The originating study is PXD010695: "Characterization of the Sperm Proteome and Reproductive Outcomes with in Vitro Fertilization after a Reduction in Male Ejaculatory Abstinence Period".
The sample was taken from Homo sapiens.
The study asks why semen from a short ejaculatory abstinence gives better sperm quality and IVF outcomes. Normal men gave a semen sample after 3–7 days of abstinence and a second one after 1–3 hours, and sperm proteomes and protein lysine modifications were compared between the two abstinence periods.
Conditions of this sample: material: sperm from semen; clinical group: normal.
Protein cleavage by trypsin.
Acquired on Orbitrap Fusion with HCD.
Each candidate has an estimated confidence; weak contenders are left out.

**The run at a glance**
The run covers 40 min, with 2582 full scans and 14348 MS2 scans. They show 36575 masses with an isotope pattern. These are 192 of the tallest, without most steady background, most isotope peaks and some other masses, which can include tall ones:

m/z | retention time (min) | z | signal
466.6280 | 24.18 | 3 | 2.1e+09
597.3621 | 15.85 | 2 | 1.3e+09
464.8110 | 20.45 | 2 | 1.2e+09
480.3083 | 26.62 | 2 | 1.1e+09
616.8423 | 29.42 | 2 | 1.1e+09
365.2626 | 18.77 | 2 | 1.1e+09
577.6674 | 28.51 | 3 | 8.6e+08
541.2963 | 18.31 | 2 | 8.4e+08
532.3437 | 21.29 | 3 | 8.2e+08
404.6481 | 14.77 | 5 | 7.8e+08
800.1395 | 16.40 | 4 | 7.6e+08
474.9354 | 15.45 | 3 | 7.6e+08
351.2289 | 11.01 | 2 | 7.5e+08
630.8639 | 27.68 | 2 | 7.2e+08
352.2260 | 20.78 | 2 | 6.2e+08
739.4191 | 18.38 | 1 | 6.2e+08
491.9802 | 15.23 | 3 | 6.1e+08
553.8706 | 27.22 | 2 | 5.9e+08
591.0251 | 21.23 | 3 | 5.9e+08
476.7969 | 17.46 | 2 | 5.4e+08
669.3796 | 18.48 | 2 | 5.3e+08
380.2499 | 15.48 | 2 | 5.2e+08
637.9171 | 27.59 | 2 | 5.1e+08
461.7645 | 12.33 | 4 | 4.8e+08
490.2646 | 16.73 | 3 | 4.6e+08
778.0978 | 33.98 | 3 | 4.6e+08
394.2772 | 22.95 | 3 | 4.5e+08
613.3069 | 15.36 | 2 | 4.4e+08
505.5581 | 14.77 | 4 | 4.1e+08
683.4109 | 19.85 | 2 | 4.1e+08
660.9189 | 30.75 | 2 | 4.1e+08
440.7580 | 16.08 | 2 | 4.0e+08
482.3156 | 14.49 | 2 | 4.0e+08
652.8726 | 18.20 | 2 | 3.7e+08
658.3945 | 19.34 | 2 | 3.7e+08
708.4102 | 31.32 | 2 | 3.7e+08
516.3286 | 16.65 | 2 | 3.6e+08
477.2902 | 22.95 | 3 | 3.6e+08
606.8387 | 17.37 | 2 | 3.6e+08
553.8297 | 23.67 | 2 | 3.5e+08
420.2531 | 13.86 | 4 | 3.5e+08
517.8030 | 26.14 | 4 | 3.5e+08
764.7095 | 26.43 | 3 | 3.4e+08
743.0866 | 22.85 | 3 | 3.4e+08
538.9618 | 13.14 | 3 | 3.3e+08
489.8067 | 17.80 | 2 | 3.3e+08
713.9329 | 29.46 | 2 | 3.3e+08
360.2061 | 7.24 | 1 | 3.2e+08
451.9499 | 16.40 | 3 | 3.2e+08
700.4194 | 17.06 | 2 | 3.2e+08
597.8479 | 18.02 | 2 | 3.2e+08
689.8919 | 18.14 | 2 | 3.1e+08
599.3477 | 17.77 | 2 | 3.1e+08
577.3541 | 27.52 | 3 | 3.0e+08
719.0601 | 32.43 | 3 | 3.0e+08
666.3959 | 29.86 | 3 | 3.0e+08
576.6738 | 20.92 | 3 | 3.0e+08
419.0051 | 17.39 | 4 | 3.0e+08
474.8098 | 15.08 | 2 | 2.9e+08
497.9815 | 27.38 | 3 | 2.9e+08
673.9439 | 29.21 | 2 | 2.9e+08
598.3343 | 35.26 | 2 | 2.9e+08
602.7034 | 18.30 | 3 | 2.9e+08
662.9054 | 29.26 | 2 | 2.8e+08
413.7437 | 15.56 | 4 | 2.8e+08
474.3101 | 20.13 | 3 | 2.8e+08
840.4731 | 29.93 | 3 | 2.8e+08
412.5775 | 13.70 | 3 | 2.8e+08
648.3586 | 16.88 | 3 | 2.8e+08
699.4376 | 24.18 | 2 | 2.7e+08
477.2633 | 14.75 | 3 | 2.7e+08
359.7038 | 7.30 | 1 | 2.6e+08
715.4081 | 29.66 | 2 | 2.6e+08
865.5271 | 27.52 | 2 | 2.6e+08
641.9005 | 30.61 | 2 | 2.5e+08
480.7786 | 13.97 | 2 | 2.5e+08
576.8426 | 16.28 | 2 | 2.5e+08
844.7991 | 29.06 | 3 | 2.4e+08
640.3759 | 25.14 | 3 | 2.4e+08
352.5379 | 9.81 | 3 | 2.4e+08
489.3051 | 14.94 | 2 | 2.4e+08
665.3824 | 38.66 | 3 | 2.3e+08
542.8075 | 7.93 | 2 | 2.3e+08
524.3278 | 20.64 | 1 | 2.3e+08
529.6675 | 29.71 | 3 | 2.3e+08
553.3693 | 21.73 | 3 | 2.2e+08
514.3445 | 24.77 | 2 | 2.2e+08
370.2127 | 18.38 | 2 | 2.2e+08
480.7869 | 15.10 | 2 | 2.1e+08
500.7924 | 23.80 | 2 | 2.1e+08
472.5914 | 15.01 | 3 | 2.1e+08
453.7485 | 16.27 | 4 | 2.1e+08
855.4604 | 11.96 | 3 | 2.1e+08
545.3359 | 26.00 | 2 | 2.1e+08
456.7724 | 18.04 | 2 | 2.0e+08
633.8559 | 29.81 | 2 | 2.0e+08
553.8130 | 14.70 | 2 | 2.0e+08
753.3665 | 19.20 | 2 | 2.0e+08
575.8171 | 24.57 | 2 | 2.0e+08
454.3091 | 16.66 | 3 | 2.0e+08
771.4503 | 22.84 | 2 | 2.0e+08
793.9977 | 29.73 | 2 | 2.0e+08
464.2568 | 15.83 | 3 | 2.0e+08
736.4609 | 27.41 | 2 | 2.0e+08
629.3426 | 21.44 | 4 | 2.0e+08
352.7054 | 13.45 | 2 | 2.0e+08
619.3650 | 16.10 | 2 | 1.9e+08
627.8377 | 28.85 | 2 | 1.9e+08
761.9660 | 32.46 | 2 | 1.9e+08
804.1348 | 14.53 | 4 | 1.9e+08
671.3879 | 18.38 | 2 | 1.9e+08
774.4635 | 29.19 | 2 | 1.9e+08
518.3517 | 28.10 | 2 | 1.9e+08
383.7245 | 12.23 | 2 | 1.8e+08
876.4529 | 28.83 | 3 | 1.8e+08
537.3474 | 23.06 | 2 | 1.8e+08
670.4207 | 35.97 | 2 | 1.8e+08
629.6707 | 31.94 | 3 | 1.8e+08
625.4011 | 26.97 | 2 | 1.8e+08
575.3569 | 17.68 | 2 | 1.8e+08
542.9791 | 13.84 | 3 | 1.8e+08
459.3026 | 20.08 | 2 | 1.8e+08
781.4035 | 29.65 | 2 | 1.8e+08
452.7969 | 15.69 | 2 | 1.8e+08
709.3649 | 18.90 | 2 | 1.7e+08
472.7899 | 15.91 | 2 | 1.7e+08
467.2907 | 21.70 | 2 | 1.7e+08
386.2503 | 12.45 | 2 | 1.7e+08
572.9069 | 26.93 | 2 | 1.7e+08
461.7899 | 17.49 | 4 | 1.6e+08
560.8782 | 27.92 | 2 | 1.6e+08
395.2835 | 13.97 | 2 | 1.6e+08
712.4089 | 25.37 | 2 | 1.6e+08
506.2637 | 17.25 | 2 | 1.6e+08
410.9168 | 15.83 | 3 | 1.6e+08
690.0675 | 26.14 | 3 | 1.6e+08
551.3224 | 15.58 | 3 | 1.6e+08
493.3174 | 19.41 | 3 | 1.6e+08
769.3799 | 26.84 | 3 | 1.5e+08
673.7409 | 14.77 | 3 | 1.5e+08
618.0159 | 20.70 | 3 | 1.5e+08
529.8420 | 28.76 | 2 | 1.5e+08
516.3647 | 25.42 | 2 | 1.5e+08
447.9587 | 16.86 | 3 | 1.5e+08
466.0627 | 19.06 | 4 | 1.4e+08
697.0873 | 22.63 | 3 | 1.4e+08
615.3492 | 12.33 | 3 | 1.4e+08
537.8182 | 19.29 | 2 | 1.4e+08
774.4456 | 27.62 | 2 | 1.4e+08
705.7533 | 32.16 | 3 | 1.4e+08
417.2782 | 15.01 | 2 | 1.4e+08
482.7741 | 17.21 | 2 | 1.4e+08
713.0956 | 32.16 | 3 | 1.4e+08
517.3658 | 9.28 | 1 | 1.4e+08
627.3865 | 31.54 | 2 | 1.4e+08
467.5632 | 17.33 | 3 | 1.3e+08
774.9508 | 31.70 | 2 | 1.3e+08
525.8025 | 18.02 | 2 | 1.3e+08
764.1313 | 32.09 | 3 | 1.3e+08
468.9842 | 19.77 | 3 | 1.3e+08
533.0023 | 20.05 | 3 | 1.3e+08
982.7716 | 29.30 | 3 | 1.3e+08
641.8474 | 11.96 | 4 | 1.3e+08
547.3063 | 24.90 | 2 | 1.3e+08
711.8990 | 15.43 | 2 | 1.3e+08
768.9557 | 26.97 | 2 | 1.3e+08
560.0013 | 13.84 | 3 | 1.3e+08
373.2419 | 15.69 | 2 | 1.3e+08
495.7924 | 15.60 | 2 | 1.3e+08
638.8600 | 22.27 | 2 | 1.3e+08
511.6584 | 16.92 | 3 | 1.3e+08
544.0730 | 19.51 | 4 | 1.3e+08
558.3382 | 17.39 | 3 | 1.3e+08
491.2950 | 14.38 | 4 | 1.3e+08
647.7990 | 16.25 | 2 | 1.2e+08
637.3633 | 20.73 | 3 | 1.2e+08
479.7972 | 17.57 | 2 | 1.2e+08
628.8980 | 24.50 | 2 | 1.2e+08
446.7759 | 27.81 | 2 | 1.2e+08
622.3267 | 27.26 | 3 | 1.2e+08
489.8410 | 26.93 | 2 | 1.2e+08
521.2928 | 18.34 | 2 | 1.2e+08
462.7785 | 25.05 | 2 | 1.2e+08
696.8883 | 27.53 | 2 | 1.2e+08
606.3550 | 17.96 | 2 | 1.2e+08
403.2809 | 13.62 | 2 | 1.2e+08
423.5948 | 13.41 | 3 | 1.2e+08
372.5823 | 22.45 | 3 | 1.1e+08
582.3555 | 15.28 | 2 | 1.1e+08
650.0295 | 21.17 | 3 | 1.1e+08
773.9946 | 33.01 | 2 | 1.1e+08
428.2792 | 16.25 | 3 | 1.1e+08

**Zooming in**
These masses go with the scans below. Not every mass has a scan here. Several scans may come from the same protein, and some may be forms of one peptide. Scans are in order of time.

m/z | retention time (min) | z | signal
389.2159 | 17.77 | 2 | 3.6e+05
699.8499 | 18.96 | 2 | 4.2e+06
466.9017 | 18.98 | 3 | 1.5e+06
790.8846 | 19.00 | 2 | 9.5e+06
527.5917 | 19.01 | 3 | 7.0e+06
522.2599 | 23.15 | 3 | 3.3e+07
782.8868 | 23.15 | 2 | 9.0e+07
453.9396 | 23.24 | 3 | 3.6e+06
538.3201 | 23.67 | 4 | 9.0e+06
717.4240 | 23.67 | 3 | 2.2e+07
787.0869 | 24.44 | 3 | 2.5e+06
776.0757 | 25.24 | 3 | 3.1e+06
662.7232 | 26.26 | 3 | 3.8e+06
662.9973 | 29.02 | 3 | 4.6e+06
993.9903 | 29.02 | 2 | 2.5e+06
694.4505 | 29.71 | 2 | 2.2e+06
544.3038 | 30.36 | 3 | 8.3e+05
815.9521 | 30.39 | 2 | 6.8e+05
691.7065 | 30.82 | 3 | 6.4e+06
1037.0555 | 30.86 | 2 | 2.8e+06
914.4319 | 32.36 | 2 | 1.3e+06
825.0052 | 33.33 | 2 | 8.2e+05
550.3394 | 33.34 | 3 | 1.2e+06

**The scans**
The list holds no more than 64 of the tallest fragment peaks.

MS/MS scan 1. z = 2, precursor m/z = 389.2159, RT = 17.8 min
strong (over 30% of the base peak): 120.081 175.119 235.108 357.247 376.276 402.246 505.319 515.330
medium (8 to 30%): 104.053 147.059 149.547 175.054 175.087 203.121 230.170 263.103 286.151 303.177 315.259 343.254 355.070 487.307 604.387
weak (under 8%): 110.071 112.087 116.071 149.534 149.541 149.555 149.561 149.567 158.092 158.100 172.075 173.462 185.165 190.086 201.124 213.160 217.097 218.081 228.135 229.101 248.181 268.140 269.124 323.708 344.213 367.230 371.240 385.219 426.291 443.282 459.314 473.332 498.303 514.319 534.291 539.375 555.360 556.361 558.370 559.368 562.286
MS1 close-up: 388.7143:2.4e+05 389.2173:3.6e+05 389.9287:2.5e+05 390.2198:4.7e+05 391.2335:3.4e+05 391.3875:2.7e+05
Sequences that fit: none found

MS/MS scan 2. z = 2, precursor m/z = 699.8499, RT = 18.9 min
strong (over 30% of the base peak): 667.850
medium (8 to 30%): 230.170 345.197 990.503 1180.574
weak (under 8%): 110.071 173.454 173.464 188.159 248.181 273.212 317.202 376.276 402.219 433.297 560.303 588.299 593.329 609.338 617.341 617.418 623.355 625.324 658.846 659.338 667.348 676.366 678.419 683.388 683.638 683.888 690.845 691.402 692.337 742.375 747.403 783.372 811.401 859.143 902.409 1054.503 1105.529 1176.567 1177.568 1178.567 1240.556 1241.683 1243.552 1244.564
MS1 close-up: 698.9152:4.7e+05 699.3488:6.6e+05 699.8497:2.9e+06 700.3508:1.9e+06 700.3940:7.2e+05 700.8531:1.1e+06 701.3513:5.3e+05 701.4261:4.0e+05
Sequences that fit:
1. [TMT6plex]-N[Deamidated]GWAM[Oxidation]C[Carbamidomethyl]GK[TMT6plex] (highly likely)
Peak assignments: tag ion at 230.170 | a1 at 317.202 | b1 at 345.197 | y1 at 376.276 | b2 at 402.219 | y2 at 433.297 | a3 at 560.303 | b3 at 588.299 | y3 at 593.329 | b4 at 659.338 | precursor-CH4SO^2+ at 667.850 | y4-CH4SO at 676.366 | precursor-H2O^2+ at 690.845 | b5-CH4SO at 742.375 | y5-CH4SO at 747.403 | y5 at 811.401 | b6-CH4SO at 902.409 | y7-CH4SO at 990.503 | y7 at 1054.503

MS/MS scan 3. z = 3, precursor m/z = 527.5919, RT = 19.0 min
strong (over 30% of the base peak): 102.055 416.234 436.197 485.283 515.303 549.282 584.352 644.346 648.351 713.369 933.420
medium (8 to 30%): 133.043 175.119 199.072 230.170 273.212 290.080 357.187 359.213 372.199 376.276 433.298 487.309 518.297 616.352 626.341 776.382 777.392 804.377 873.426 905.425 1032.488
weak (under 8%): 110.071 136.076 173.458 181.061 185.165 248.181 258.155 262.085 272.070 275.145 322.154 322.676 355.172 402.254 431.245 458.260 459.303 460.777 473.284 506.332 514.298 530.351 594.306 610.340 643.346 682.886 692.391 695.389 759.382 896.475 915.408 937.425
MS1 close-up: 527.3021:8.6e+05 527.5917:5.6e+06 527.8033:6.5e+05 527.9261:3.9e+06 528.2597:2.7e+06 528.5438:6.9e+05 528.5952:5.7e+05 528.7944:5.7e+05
Sequences that fit:
1. [TMT6plex]-EGVEC[Carbamidomethyl]EVINM[Oxidation]R (almost certain)
Peak assignments: imm. E at 102.055 | imm. C(cam) at 133.043 | y1 at 175.119 | tag ion at 230.170 | y2-CH4SO at 258.155 | int(NM[Oxidation]) at 262.085 | int(EC[Carbamidomethyl]-H2O) at 272.070 | y4^2+ at 275.145 | int(EC[Carbamidomethyl]) at 290.080 | y2 at 322.154 | b1 at 359.213 | y3-CH4SO at 372.199 | b2 at 416.234 | y3 at 436.197 | y4-CH4SO at 485.283 | a3 at 487.309 | b3 at 515.303 | y4 at 549.282 | y5-CH4SO at 584.352 | a4 at 616.352 | b4-H2O at 626.341 | b4 at 644.346 | y5 at 648.351 | y6-H2O at 759.382 | a5 at 776.382 | y6 at 777.392 | b5 at 804.377 | y7-CH4SO at 873.426 | a6 at 905.425 | b6-H2O at 915.408 | b6 at 933.420 | y7 at 937.425 | b7 at 1032.488

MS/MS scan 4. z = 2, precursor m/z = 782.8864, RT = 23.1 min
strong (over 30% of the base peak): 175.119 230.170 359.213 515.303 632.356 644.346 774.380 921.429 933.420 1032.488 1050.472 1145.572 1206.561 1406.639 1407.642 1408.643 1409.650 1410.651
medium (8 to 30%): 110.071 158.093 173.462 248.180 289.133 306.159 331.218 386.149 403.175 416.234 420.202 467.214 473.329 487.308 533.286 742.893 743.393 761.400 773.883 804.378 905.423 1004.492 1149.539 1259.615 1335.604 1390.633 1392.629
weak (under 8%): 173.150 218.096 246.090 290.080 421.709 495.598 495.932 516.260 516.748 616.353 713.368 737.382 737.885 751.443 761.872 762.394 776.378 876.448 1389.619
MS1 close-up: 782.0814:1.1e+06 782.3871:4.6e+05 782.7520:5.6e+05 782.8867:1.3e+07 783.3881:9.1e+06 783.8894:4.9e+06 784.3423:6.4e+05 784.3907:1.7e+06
Relative to scan 3, this peptide measures about 16.00 Da lighter. The peaks in common include that scan's b1, b2, b3, b4, b5, b6, b7 and y1. Moved by the same mass: that scan's y2 to 306.159, y3 to 420.202, y4 to 533.286, y5 to 632.356, y6 to 761.400.
Sequences that fit:
1. [TMT6plex]-EGVEC[Carbamidomethyl]EVINMR (almost certain)
Peak assignments: y1-NH3 at 158.093 | y1 at 175.119 | int(NM-CO) at 218.096 | tag ion at 230.170 | int(NM) at 246.090 | y2-NH3 at 289.133 | int(EC[Carbamidomethyl]) at 290.080 | y2 at 306.159 | a1 at 331.218 | b1 at 359.213 | y3-NH3 at 403.175 | b2 at 416.234 | y3 at 420.202 | a3 at 487.308 | b3 at 515.303 | y4-NH3 at 516.260 | y4 at 533.286 | a4 at 616.353 | y5 at 632.356 | b4 at 644.346 | y6-H2O at 743.393 | y6 at 761.400 | precursor-H2O^2+ at 773.883 | precursor-NH3^2+ at 774.380 | a5 at 776.378 | b5 at 804.378 | a6 at 905.423 | y7 at 921.429 | b6 at 933.420 | a7 at 1004.492 | b7 at 1032.488 | y8 at 1050.472 | b8 at 1145.572 | y9 at 1149.539 | y10 at 1206.561 | b9 at 1259.615

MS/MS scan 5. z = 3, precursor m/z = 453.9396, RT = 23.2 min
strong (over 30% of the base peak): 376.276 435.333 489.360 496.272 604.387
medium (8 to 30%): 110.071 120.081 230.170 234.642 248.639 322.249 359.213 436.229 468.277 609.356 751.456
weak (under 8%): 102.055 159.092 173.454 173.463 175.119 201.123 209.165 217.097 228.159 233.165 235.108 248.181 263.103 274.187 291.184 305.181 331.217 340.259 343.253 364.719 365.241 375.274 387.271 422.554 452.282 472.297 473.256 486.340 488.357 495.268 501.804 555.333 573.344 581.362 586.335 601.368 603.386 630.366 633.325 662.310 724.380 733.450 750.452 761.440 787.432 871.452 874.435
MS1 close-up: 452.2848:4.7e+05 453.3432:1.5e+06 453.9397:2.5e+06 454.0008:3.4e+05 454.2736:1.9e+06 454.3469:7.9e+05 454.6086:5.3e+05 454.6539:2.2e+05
Sequences that fit:
1. [TMT6plex]-EHIFDIK[TMT6plex] (almost certain)
Peak assignments: imm. E at 102.055 | imm. H at 110.071 | imm. F at 120.081 | tag ion at 230.170 | int(FD-CO) at 235.108 | b2^2+ at 248.639 | int(FD) at 263.103 | b3^2+ at 305.181 | a1 at 331.217 | b1 at 359.213 | y1 at 376.276 | b5^2+ at 436.229 | a2 at 468.277 | y2 at 489.360 | b2 at 496.272 | a3 at 581.362 | y3 at 604.387 | b3 at 609.356 | y4-H2O at 733.450 | y4 at 751.456 | b5 at 871.452

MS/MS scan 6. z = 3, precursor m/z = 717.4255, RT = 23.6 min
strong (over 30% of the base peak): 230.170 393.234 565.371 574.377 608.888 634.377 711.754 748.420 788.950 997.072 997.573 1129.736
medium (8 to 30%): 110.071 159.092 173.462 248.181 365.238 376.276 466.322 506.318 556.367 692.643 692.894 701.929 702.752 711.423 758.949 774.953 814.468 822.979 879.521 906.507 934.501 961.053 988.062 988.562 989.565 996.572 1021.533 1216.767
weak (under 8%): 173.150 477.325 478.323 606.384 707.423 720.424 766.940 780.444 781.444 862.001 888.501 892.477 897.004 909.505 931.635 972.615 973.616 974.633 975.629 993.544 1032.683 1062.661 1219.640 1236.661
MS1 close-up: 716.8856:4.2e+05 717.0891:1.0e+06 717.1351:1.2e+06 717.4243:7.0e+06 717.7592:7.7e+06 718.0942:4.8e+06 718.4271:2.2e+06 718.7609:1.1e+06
Sequences that fit:
1. [TMT6plex]-YLQNWSPTK[TMT6plex]PTK[TMT6plex] (almost certain)
Peak assignments: imm. W at 159.092 | tag ion at 230.170 | a1 at 365.238 | y1 at 376.276 | b1 at 393.234 | y4^2+ at 466.322 | y2 at 477.325 | a2 at 478.323 | b2 at 506.318 | y3-H2O at 556.367 | y6^2+ at 565.371 | y3 at 574.377 | a3 at 606.384 | y7^2+ at 608.888 | b3 at 634.377 | y8^2+ at 701.929 | precursor-H2O^3+ at 711.423 | precursor-NH3^3+ at 711.754 | a4 at 720.424 | b4 at 748.420 | y9^2+ at 758.949 | b9^2+ at 788.950 | y10-NH3^2+ at 814.468 | y10^2+ at 822.979 | y11^2+ at 879.521 | a5 at 906.507 | y4 at 931.635 | b5 at 934.501 | b6 at 1021.533 | y5 at 1032.683 | y6 at 1129.736 | y7 at 1216.767 | b8 at 1219.640

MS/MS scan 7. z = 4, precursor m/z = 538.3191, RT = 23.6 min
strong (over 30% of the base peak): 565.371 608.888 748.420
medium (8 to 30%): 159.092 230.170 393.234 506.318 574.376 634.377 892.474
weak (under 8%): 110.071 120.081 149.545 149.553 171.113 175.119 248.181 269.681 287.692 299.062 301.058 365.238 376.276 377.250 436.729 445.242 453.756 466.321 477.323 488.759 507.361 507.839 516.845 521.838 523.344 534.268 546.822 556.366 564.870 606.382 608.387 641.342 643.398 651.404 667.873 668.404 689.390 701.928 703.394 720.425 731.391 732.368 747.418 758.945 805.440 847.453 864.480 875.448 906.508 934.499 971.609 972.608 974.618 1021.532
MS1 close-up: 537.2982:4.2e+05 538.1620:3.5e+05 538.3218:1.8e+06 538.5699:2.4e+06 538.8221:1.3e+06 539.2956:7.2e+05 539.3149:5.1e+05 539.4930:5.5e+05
Same neutral mass as scan 6, in a different charge state and at about the same time. Recurring here: scan 6's y1, y2, y3, y4^2+, y6^2+, y7^2+, y8^2+ and y9^2+.
Sequences that fit:
1. [TMT6plex]-YLQNWSPTK[TMT6plex]PTK[TMT6plex] (almost certain)
Peak assignments: imm. W at 159.092 | tag ion at 230.170 | y3^2+ at 287.692 | a1 at 365.238 | y1 at 376.276 | y6^3+ at 377.250 | b1 at 393.234 | y4^2+ at 466.321 | y2 at 477.323 | b2 at 506.318 | y5-H2O^2+ at 507.839 | y5^2+ at 516.845 | y3-H2O at 556.366 | y6^2+ at 565.371 | y3 at 574.376 | a3 at 606.382 | y7^2+ at 608.888 | b3 at 634.377 | int(SPTK[TMT6plex]) at 643.398 | y8^2+ at 701.928 | a4 at 720.425 | b4-NH3 at 731.391 | b4 at 748.420 | y9^2+ at 758.945 | a5 at 906.508 | b5 at 934.499 | b6 at 1021.532

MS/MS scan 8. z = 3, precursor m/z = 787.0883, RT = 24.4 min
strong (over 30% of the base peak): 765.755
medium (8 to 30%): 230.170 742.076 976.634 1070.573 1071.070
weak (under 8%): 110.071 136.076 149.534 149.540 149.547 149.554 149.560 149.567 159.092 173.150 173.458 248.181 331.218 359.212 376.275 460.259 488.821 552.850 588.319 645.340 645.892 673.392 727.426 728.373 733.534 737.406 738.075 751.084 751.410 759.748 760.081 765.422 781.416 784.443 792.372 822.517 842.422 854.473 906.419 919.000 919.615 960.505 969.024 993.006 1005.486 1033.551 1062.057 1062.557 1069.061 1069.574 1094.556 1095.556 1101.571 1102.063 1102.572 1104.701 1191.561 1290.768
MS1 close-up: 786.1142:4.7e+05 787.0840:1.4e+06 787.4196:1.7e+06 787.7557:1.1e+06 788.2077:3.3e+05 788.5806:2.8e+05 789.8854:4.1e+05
Sequences that fit:
1. [TMT6plex]-ETQGM[Oxidation]NYWQGWK[TMT6plex]K[TMT6plex] (almost certain)
Peak assignments: imm. Y at 136.076 | imm. W at 159.092 | tag ion at 230.170 | a1 at 331.218 | b1 at 359.212 | y1 at 376.275 | b2 at 460.259 | y4^2+ at 488.821 | y5^2+ at 552.850 | b3 at 588.319 | b4 at 645.340 | y6^2+ at 645.892 | y7^2+ at 727.426 | b5-CH4SO at 728.373 | y2 at 733.534 | precursor-CH4SO^3+ at 765.755 | precursor-NH3^3+ at 781.416 | y8^2+ at 784.443 | b5 at 792.372 | b6-CH4SO at 842.422 | b6 at 906.419 | y3 at 919.615 | y4 at 976.634 | b7-CH4SO at 1005.486 | y5 at 1104.701 | b8-CH4SO at 1191.561 | y6 at 1290.768

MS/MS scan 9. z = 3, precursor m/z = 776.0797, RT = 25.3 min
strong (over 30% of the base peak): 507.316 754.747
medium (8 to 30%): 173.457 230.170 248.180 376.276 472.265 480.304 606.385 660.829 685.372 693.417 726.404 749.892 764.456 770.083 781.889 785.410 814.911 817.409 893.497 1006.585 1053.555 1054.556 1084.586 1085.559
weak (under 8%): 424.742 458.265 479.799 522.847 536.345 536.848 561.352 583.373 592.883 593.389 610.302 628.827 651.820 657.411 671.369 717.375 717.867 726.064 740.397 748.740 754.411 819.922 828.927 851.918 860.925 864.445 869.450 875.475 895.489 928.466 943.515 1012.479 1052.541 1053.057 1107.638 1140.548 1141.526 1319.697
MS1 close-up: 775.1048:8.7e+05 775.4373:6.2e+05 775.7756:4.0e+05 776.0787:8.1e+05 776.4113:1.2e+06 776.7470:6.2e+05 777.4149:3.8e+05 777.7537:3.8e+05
Sequences that fit:
1. [TMT6plex]-TIRPMDM[Oxidation]ETIEASVMK[TMT6plex] (almost certain)
Peak assignments: tag ion at 230.170 | y1 at 376.276 | b6^2+ at 472.265 | y2 at 507.316 | b3-NH3 at 583.373 | y3 at 606.385 | b8^2+ at 610.302 | b9-H2O^2+ at 651.820 | b9^2+ at 660.829 | y4 at 693.417 | b10^2+ at 717.375 | precursor-CH4SO^3+ at 754.747 | y5 at 764.456 | b11^2+ at 781.889 | b12^2+ at 817.409 | b13-H2O^2+ at 851.918 | b13^2+ at 860.925 | y6 at 893.497 | b6 at 943.515 | y7 at 1006.585 | y8 at 1107.638

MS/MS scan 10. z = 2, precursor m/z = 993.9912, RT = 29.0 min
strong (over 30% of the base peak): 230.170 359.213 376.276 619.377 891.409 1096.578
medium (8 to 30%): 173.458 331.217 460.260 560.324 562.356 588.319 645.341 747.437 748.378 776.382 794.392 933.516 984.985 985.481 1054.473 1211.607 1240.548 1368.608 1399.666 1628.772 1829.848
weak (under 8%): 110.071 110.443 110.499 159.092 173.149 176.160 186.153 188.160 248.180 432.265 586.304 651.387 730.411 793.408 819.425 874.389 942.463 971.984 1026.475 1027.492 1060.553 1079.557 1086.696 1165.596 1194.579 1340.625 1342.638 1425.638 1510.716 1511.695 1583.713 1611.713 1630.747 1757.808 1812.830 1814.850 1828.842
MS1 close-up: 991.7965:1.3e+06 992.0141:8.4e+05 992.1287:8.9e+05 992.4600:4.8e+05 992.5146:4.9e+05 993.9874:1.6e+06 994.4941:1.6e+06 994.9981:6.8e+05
Relative to scan 8, this peptide measures about 372.28 Da lighter. Shared peaks include scan 8's b1, b2, b3, b4 and y1.
Sequences that fit:
1. [TMT6plex]-ETQGMN[Deamidated]YWQGWK[TMT6plex] (almost certain)
Peak assignments: imm. W at 159.092 | tag ion at 230.170 | a1 at 331.217 | b1 at 359.213 | y1 at 376.276 | a2 at 432.265 | b2 at 460.260 | a3 at 560.324 | y2 at 562.356 | b3 at 588.319 | y3 at 619.377 | b4 at 645.341 | y4-NH3 at 730.411 | y4 at 747.437 | b5 at 776.382 | b6-NH3 at 874.389 | b6 at 891.409 | y5 at 933.516 | precursor-H2O^2+ at 984.985 | precursor-NH3^2+ at 985.481 | a7 at 1026.475 | b7 at 1054.473 | y6-NH3 at 1079.557 | y6 at 1096.578 | y7-NH3 at 1194.579 | y7 at 1211.607 | b8 at 1240.548 | y8 at 1342.638 | b9 at 1368.608 | y9 at 1399.666 | b10 at 1425.638 | a11 at 1583.713 | b11 at 1611.713 | y11 at 1628.772

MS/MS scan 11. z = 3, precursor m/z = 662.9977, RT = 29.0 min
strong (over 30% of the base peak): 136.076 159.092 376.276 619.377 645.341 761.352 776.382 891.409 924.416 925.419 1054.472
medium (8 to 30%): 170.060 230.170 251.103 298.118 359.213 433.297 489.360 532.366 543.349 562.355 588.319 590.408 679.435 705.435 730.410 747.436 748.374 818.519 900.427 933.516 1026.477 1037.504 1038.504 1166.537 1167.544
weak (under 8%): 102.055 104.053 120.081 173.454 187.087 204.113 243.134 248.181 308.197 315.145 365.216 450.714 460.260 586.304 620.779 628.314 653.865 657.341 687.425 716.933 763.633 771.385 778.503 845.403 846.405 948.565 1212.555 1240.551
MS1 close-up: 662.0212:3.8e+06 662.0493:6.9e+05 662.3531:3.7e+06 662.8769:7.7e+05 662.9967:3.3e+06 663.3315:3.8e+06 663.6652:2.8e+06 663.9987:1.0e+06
The same neutral mass as scan 10, in a different charge state and at about the same time. The peaks in common include that scan's b6, b7, b8, y1, y2, y3, y4 and y5.
Sequences that fit:
1. [TMT6plex]-ETQGMN[Deamidated]YWQGWK[TMT6plex] (almost certain)
Peak assignments: imm. E at 102.055 | imm. M at 104.053 | imm. Y at 136.076 | imm. W at 159.092 | tag ion at 230.170 | int(WQ) at 315.145 | b1 at 359.213 | y1 at 376.276 | b2 at 460.260 | y2 at 562.355 | b3 at 588.319 | y3 at 619.377 | b4-NH3 at 628.314 | b4 at 645.341 | y4-NH3 at 730.410 | y4 at 747.436 | b5 at 776.382 | b6 at 891.409 | y5 at 933.516 | a7 at 1026.477 | b7 at 1054.472 | a8 at 1212.555 | b8 at 1240.551

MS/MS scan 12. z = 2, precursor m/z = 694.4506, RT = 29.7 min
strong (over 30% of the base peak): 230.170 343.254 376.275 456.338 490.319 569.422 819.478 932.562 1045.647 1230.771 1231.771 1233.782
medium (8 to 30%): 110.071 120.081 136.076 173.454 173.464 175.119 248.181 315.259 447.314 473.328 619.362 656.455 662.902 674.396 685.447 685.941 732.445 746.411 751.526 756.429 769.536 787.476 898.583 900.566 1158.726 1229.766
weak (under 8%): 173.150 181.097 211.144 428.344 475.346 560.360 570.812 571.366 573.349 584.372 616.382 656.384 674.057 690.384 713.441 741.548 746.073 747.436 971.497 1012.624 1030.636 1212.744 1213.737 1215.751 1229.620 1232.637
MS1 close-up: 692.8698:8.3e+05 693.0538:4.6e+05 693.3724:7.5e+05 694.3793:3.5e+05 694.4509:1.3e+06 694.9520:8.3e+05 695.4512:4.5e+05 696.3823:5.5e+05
Sequences that fit:
1. [TMT6plex]-LLISIENK[TMT6plex] (almost certain)
Peak assignments: tag ion at 230.170 | a1 at 315.259 | b1 at 343.254 | y1 at 376.275 | a2 at 428.344 | b2 at 456.338 | y2 at 490.319 | b3 at 569.422 | y3 at 619.362 | b4 at 656.455 | precursor-H2O^2+ at 685.447 | precursor-NH3^2+ at 685.941 | y4 at 732.445 | a5 at 741.548 | b5-H2O at 751.526 | b5 at 769.536 | y5 at 819.478 | b6 at 898.583 | y6 at 932.562 | b7 at 1012.624 | y7 at 1045.647

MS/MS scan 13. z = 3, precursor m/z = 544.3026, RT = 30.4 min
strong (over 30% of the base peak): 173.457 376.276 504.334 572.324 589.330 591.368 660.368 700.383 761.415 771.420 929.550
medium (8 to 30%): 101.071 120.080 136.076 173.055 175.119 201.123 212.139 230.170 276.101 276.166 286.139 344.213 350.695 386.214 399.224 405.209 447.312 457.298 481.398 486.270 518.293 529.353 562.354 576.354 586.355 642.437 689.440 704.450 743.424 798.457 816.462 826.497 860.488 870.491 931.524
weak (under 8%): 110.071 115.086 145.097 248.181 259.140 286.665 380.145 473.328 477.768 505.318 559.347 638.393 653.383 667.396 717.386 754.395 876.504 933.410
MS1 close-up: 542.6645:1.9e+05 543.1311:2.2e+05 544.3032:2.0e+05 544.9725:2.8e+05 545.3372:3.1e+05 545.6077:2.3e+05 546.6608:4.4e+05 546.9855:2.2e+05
Sequences that fit:
1. [TMT6plex]-NIDQAVTAALETR (almost certain)
Peak assignments: imm. Q at 101.071 | y1 at 175.119 | int(VT) at 201.123 | tag ion at 230.170 | y2-NH3 at 259.140 | y2 at 276.166 | b1 at 344.213 | y3 at 405.209 | b2 at 457.298 | y4 at 518.293 | b3 at 572.324 | y5 at 589.330 | y6 at 660.368 | b4 at 700.383 | a5 at 743.424 | b5-NH3 at 754.395 | y7 at 761.415 | b5 at 771.420 | y8 at 860.488 | b6 at 870.491 | y9 at 931.524

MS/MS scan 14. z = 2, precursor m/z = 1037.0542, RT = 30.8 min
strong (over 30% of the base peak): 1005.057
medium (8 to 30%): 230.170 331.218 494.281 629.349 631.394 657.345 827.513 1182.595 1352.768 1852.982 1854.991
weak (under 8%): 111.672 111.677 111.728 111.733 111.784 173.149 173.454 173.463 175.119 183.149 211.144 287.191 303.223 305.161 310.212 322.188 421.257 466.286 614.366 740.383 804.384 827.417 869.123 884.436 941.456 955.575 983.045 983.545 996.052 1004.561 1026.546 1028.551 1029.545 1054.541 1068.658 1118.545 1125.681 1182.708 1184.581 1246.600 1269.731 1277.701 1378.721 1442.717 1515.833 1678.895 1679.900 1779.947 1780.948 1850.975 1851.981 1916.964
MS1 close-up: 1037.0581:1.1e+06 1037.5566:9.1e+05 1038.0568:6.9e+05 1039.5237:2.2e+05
Sequences that fit:
1. [TMT6plex]-TYYM[Oxidation]SGGLQPVPIVFR (almost certain)
Peak assignments: y1 at 175.119 | tag ion at 230.170 | a1 at 303.223 | y2-NH3 at 305.161 | int(VPI) at 310.212 | y2 at 322.188 | b1 at 331.218 | y3 at 421.257 | a2 at 466.286 | b2 at 494.281 | y5-NH3 at 614.366 | a3 at 629.349 | y5 at 631.394 | b3 at 657.345 | b4-CH4SO at 740.383 | b4 at 804.384 | b5-CH4SO at 827.417 | y7 at 827.513 | b6-CH4SO at 884.436 | b7-CH4SO at 941.456 | y8 at 955.575 | precursor-CH4SO^2+ at 1005.057 | precursor-NH3^2+ at 1028.551 | b8-CH4SO at 1054.541 | y9 at 1068.658 | b8 at 1118.545 | y10 at 1125.681 | b9-CH4SO at 1182.595 | y11 at 1182.708 | b9 at 1246.600 | y12 at 1269.731 | y13-CH4SO at 1352.768 | b11-CH4SO at 1378.721 | b11 at 1442.717 | y14-CH4SO at 1515.833 | y15-CH4SO at 1678.895 | y15-CH4SO isotope at 1679.900

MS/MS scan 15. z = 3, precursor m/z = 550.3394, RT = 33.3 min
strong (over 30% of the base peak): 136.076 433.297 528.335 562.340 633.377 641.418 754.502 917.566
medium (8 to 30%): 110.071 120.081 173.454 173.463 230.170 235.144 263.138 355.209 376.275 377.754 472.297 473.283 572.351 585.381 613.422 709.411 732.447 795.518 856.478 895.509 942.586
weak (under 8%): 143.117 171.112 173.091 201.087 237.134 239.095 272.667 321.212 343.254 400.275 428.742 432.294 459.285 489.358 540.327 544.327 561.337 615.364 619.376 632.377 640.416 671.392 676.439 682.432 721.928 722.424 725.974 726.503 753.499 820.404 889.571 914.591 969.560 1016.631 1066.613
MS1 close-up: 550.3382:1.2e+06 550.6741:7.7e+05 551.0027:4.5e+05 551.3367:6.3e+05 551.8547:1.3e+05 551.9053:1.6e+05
Sequences that fit:
1. [TMT6plex]-IGQLIYVAEGK[TMT6plex] (almost certain)
Peak assignments: imm. Y at 136.076 | int(VA-CO) at 143.117 | int(VA) at 171.112 | int(AE-CO) at 173.091 | int(AE) at 201.087 | tag ion at 230.170 | int(YV-CO) at 235.144 | int(YV) at 263.138 | y3-H2O^2+ at 272.667 | b1 at 343.254 | y1 at 376.275 | b2 at 400.275 | y2 at 433.297 | b3 at 528.335 | y3-H2O at 544.327 | y8^2+ at 561.337 | y3 at 562.340 | a4 at 613.422 | y4-H2O at 615.364 | y4 at 633.377 | b4 at 641.418 | a5 at 726.503 | y5 at 732.447 | b5 at 754.502 | a6 at 889.571 | y6 at 895.509 | b6 at 917.566 | b7 at 1016.631

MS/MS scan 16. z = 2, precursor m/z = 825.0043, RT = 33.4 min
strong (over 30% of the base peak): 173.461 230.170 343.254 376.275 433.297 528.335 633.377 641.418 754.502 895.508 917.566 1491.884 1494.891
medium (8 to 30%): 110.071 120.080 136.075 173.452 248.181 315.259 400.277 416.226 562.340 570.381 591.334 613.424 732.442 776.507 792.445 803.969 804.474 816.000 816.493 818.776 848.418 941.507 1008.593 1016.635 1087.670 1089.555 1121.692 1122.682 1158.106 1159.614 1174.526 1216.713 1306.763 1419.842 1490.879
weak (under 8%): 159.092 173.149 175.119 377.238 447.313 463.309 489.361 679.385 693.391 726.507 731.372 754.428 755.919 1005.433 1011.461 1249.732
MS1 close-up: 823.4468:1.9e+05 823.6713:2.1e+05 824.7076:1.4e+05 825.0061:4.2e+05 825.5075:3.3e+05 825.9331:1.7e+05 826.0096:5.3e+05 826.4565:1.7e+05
Same neutral mass as scan 15, at another charge and at about the same time. The peaks in common include that scan's b6, b7, y1, y2, y3, y4, y5 and y6.
Sequences that fit:
1. [TMT6plex]-IGQLIYVAEGK[TMT6plex] (almost certain)
Peak assignments: imm. Y at 136.075 | tag ion at 230.170 | a1 at 315.259 | b1 at 343.254 | y1 at 376.275 | b2 at 400.277 | y2 at 433.297 | b3 at 528.335 | y3 at 562.340 | a4 at 613.424 | y4 at 633.377 | b4 at 641.418 | a5 at 726.507 | y5 at 732.442 | b5 at 754.502 | precursor-H2O^2+ at 816.000 | precursor-NH3^2+ at 816.493 | y6 at 895.508 | b6 at 917.566 | y7 at 1008.593 | b7 at 1016.635 | b8 at 1087.670 | b9 at 1216.713 | y9 at 1249.732 | y10 at 1306.763

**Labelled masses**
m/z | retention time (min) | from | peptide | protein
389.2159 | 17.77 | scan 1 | unknown | -
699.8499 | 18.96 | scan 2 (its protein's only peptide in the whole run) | [TMT6plex]-N[Deamidated]GWAM[Oxidation]C[Carbamidomethyl]GK[TMT6plex] | DEFB126 (rests on one peptide)
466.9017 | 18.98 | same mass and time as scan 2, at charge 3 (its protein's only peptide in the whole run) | [TMT6plex]-N[Deamidated]GWAM[Oxidation]C[Carbamidomethyl]GK[TMT6plex] | DEFB126 (rests on one peptide)
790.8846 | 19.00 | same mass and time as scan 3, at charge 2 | [TMT6plex]-EGVEC[Carbamidomethyl]EVINM[Oxidation]R | PDHB
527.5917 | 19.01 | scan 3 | [TMT6plex]-EGVEC[Carbamidomethyl]EVINM[Oxidation]R | PDHB
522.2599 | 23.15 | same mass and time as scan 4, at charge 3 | [TMT6plex]-EGVEC[Carbamidomethyl]EVINMR | PDHB
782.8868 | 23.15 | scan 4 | [TMT6plex]-EGVEC[Carbamidomethyl]EVINMR | PDHB
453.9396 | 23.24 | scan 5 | [TMT6plex]-EHIFDIK[TMT6plex] | CFAP47
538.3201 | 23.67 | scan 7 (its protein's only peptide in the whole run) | [TMT6plex]-YLQNWSPTK[TMT6plex]PTK[TMT6plex] | CFAP126 (rests on one peptide)
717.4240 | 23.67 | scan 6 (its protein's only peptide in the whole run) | [TMT6plex]-YLQNWSPTK[TMT6plex]PTK[TMT6plex] | CFAP126 (rests on one peptide)
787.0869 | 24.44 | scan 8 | [TMT6plex]-ETQGM[Oxidation]NYWQGWK[TMT6plex]K[TMT6plex] | LYZL1 (or a close relative)
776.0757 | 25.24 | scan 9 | [TMT6plex]-TIRPMDM[Oxidation]ETIEASVMK[TMT6plex] | PDHB
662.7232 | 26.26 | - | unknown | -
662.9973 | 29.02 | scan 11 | [TMT6plex]-ETQGMN[Deamidated]YWQGWK[TMT6plex] | LYZL1 (or a close relative)
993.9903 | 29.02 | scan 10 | [TMT6plex]-ETQGMN[Deamidated]YWQGWK[TMT6plex] | LYZL1 (or a close relative)
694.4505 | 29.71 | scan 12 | [TMT6plex]-LLISIENK[TMT6plex] | CFAP47
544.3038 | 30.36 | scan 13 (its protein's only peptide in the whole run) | [TMT6plex]-NIDQAVTAALETR | GGT1 (or a close relative) (rests on one peptide)
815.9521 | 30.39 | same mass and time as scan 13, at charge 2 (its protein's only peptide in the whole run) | [TMT6plex]-NIDQAVTAALETR | GGT1 (or a close relative) (rests on one peptide)
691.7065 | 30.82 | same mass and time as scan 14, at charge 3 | [TMT6plex]-TYYM[Oxidation]SGGLQPVPIVFR | PDHB
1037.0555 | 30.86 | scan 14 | [TMT6plex]-TYYM[Oxidation]SGGLQPVPIVFR | PDHB
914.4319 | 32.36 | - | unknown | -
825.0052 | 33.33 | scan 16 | [TMT6plex]-IGQLIYVAEGK[TMT6plex] | CFAP47
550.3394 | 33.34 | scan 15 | [TMT6plex]-IGQLIYVAEGK[TMT6plex] | CFAP47

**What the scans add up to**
- Scans 3, 4, 9 and 14: 3 peptides of Pyruvate dehydrogenase E1 component subunit beta, mitochondrial (PDHB, P11177). These scans cover residues 130-145 and 259-285 of its 359 residues.
- Scans 5, 12, 15 and 16: 3 peptides of Cilia- and flagella-associated protein 47 (CFAP47, Q6ZTR5). These scans cover residues 119-126, 2108-2118 and 2399-2405 of its 3187 residues.
- Scans 8, 10 and 11: 2 peptides of Lysozyme-like protein 1 (LYZL1, Q6UWQ5). These scans cover residues 119-131 of its 148 residues. Each could also come from a close relative.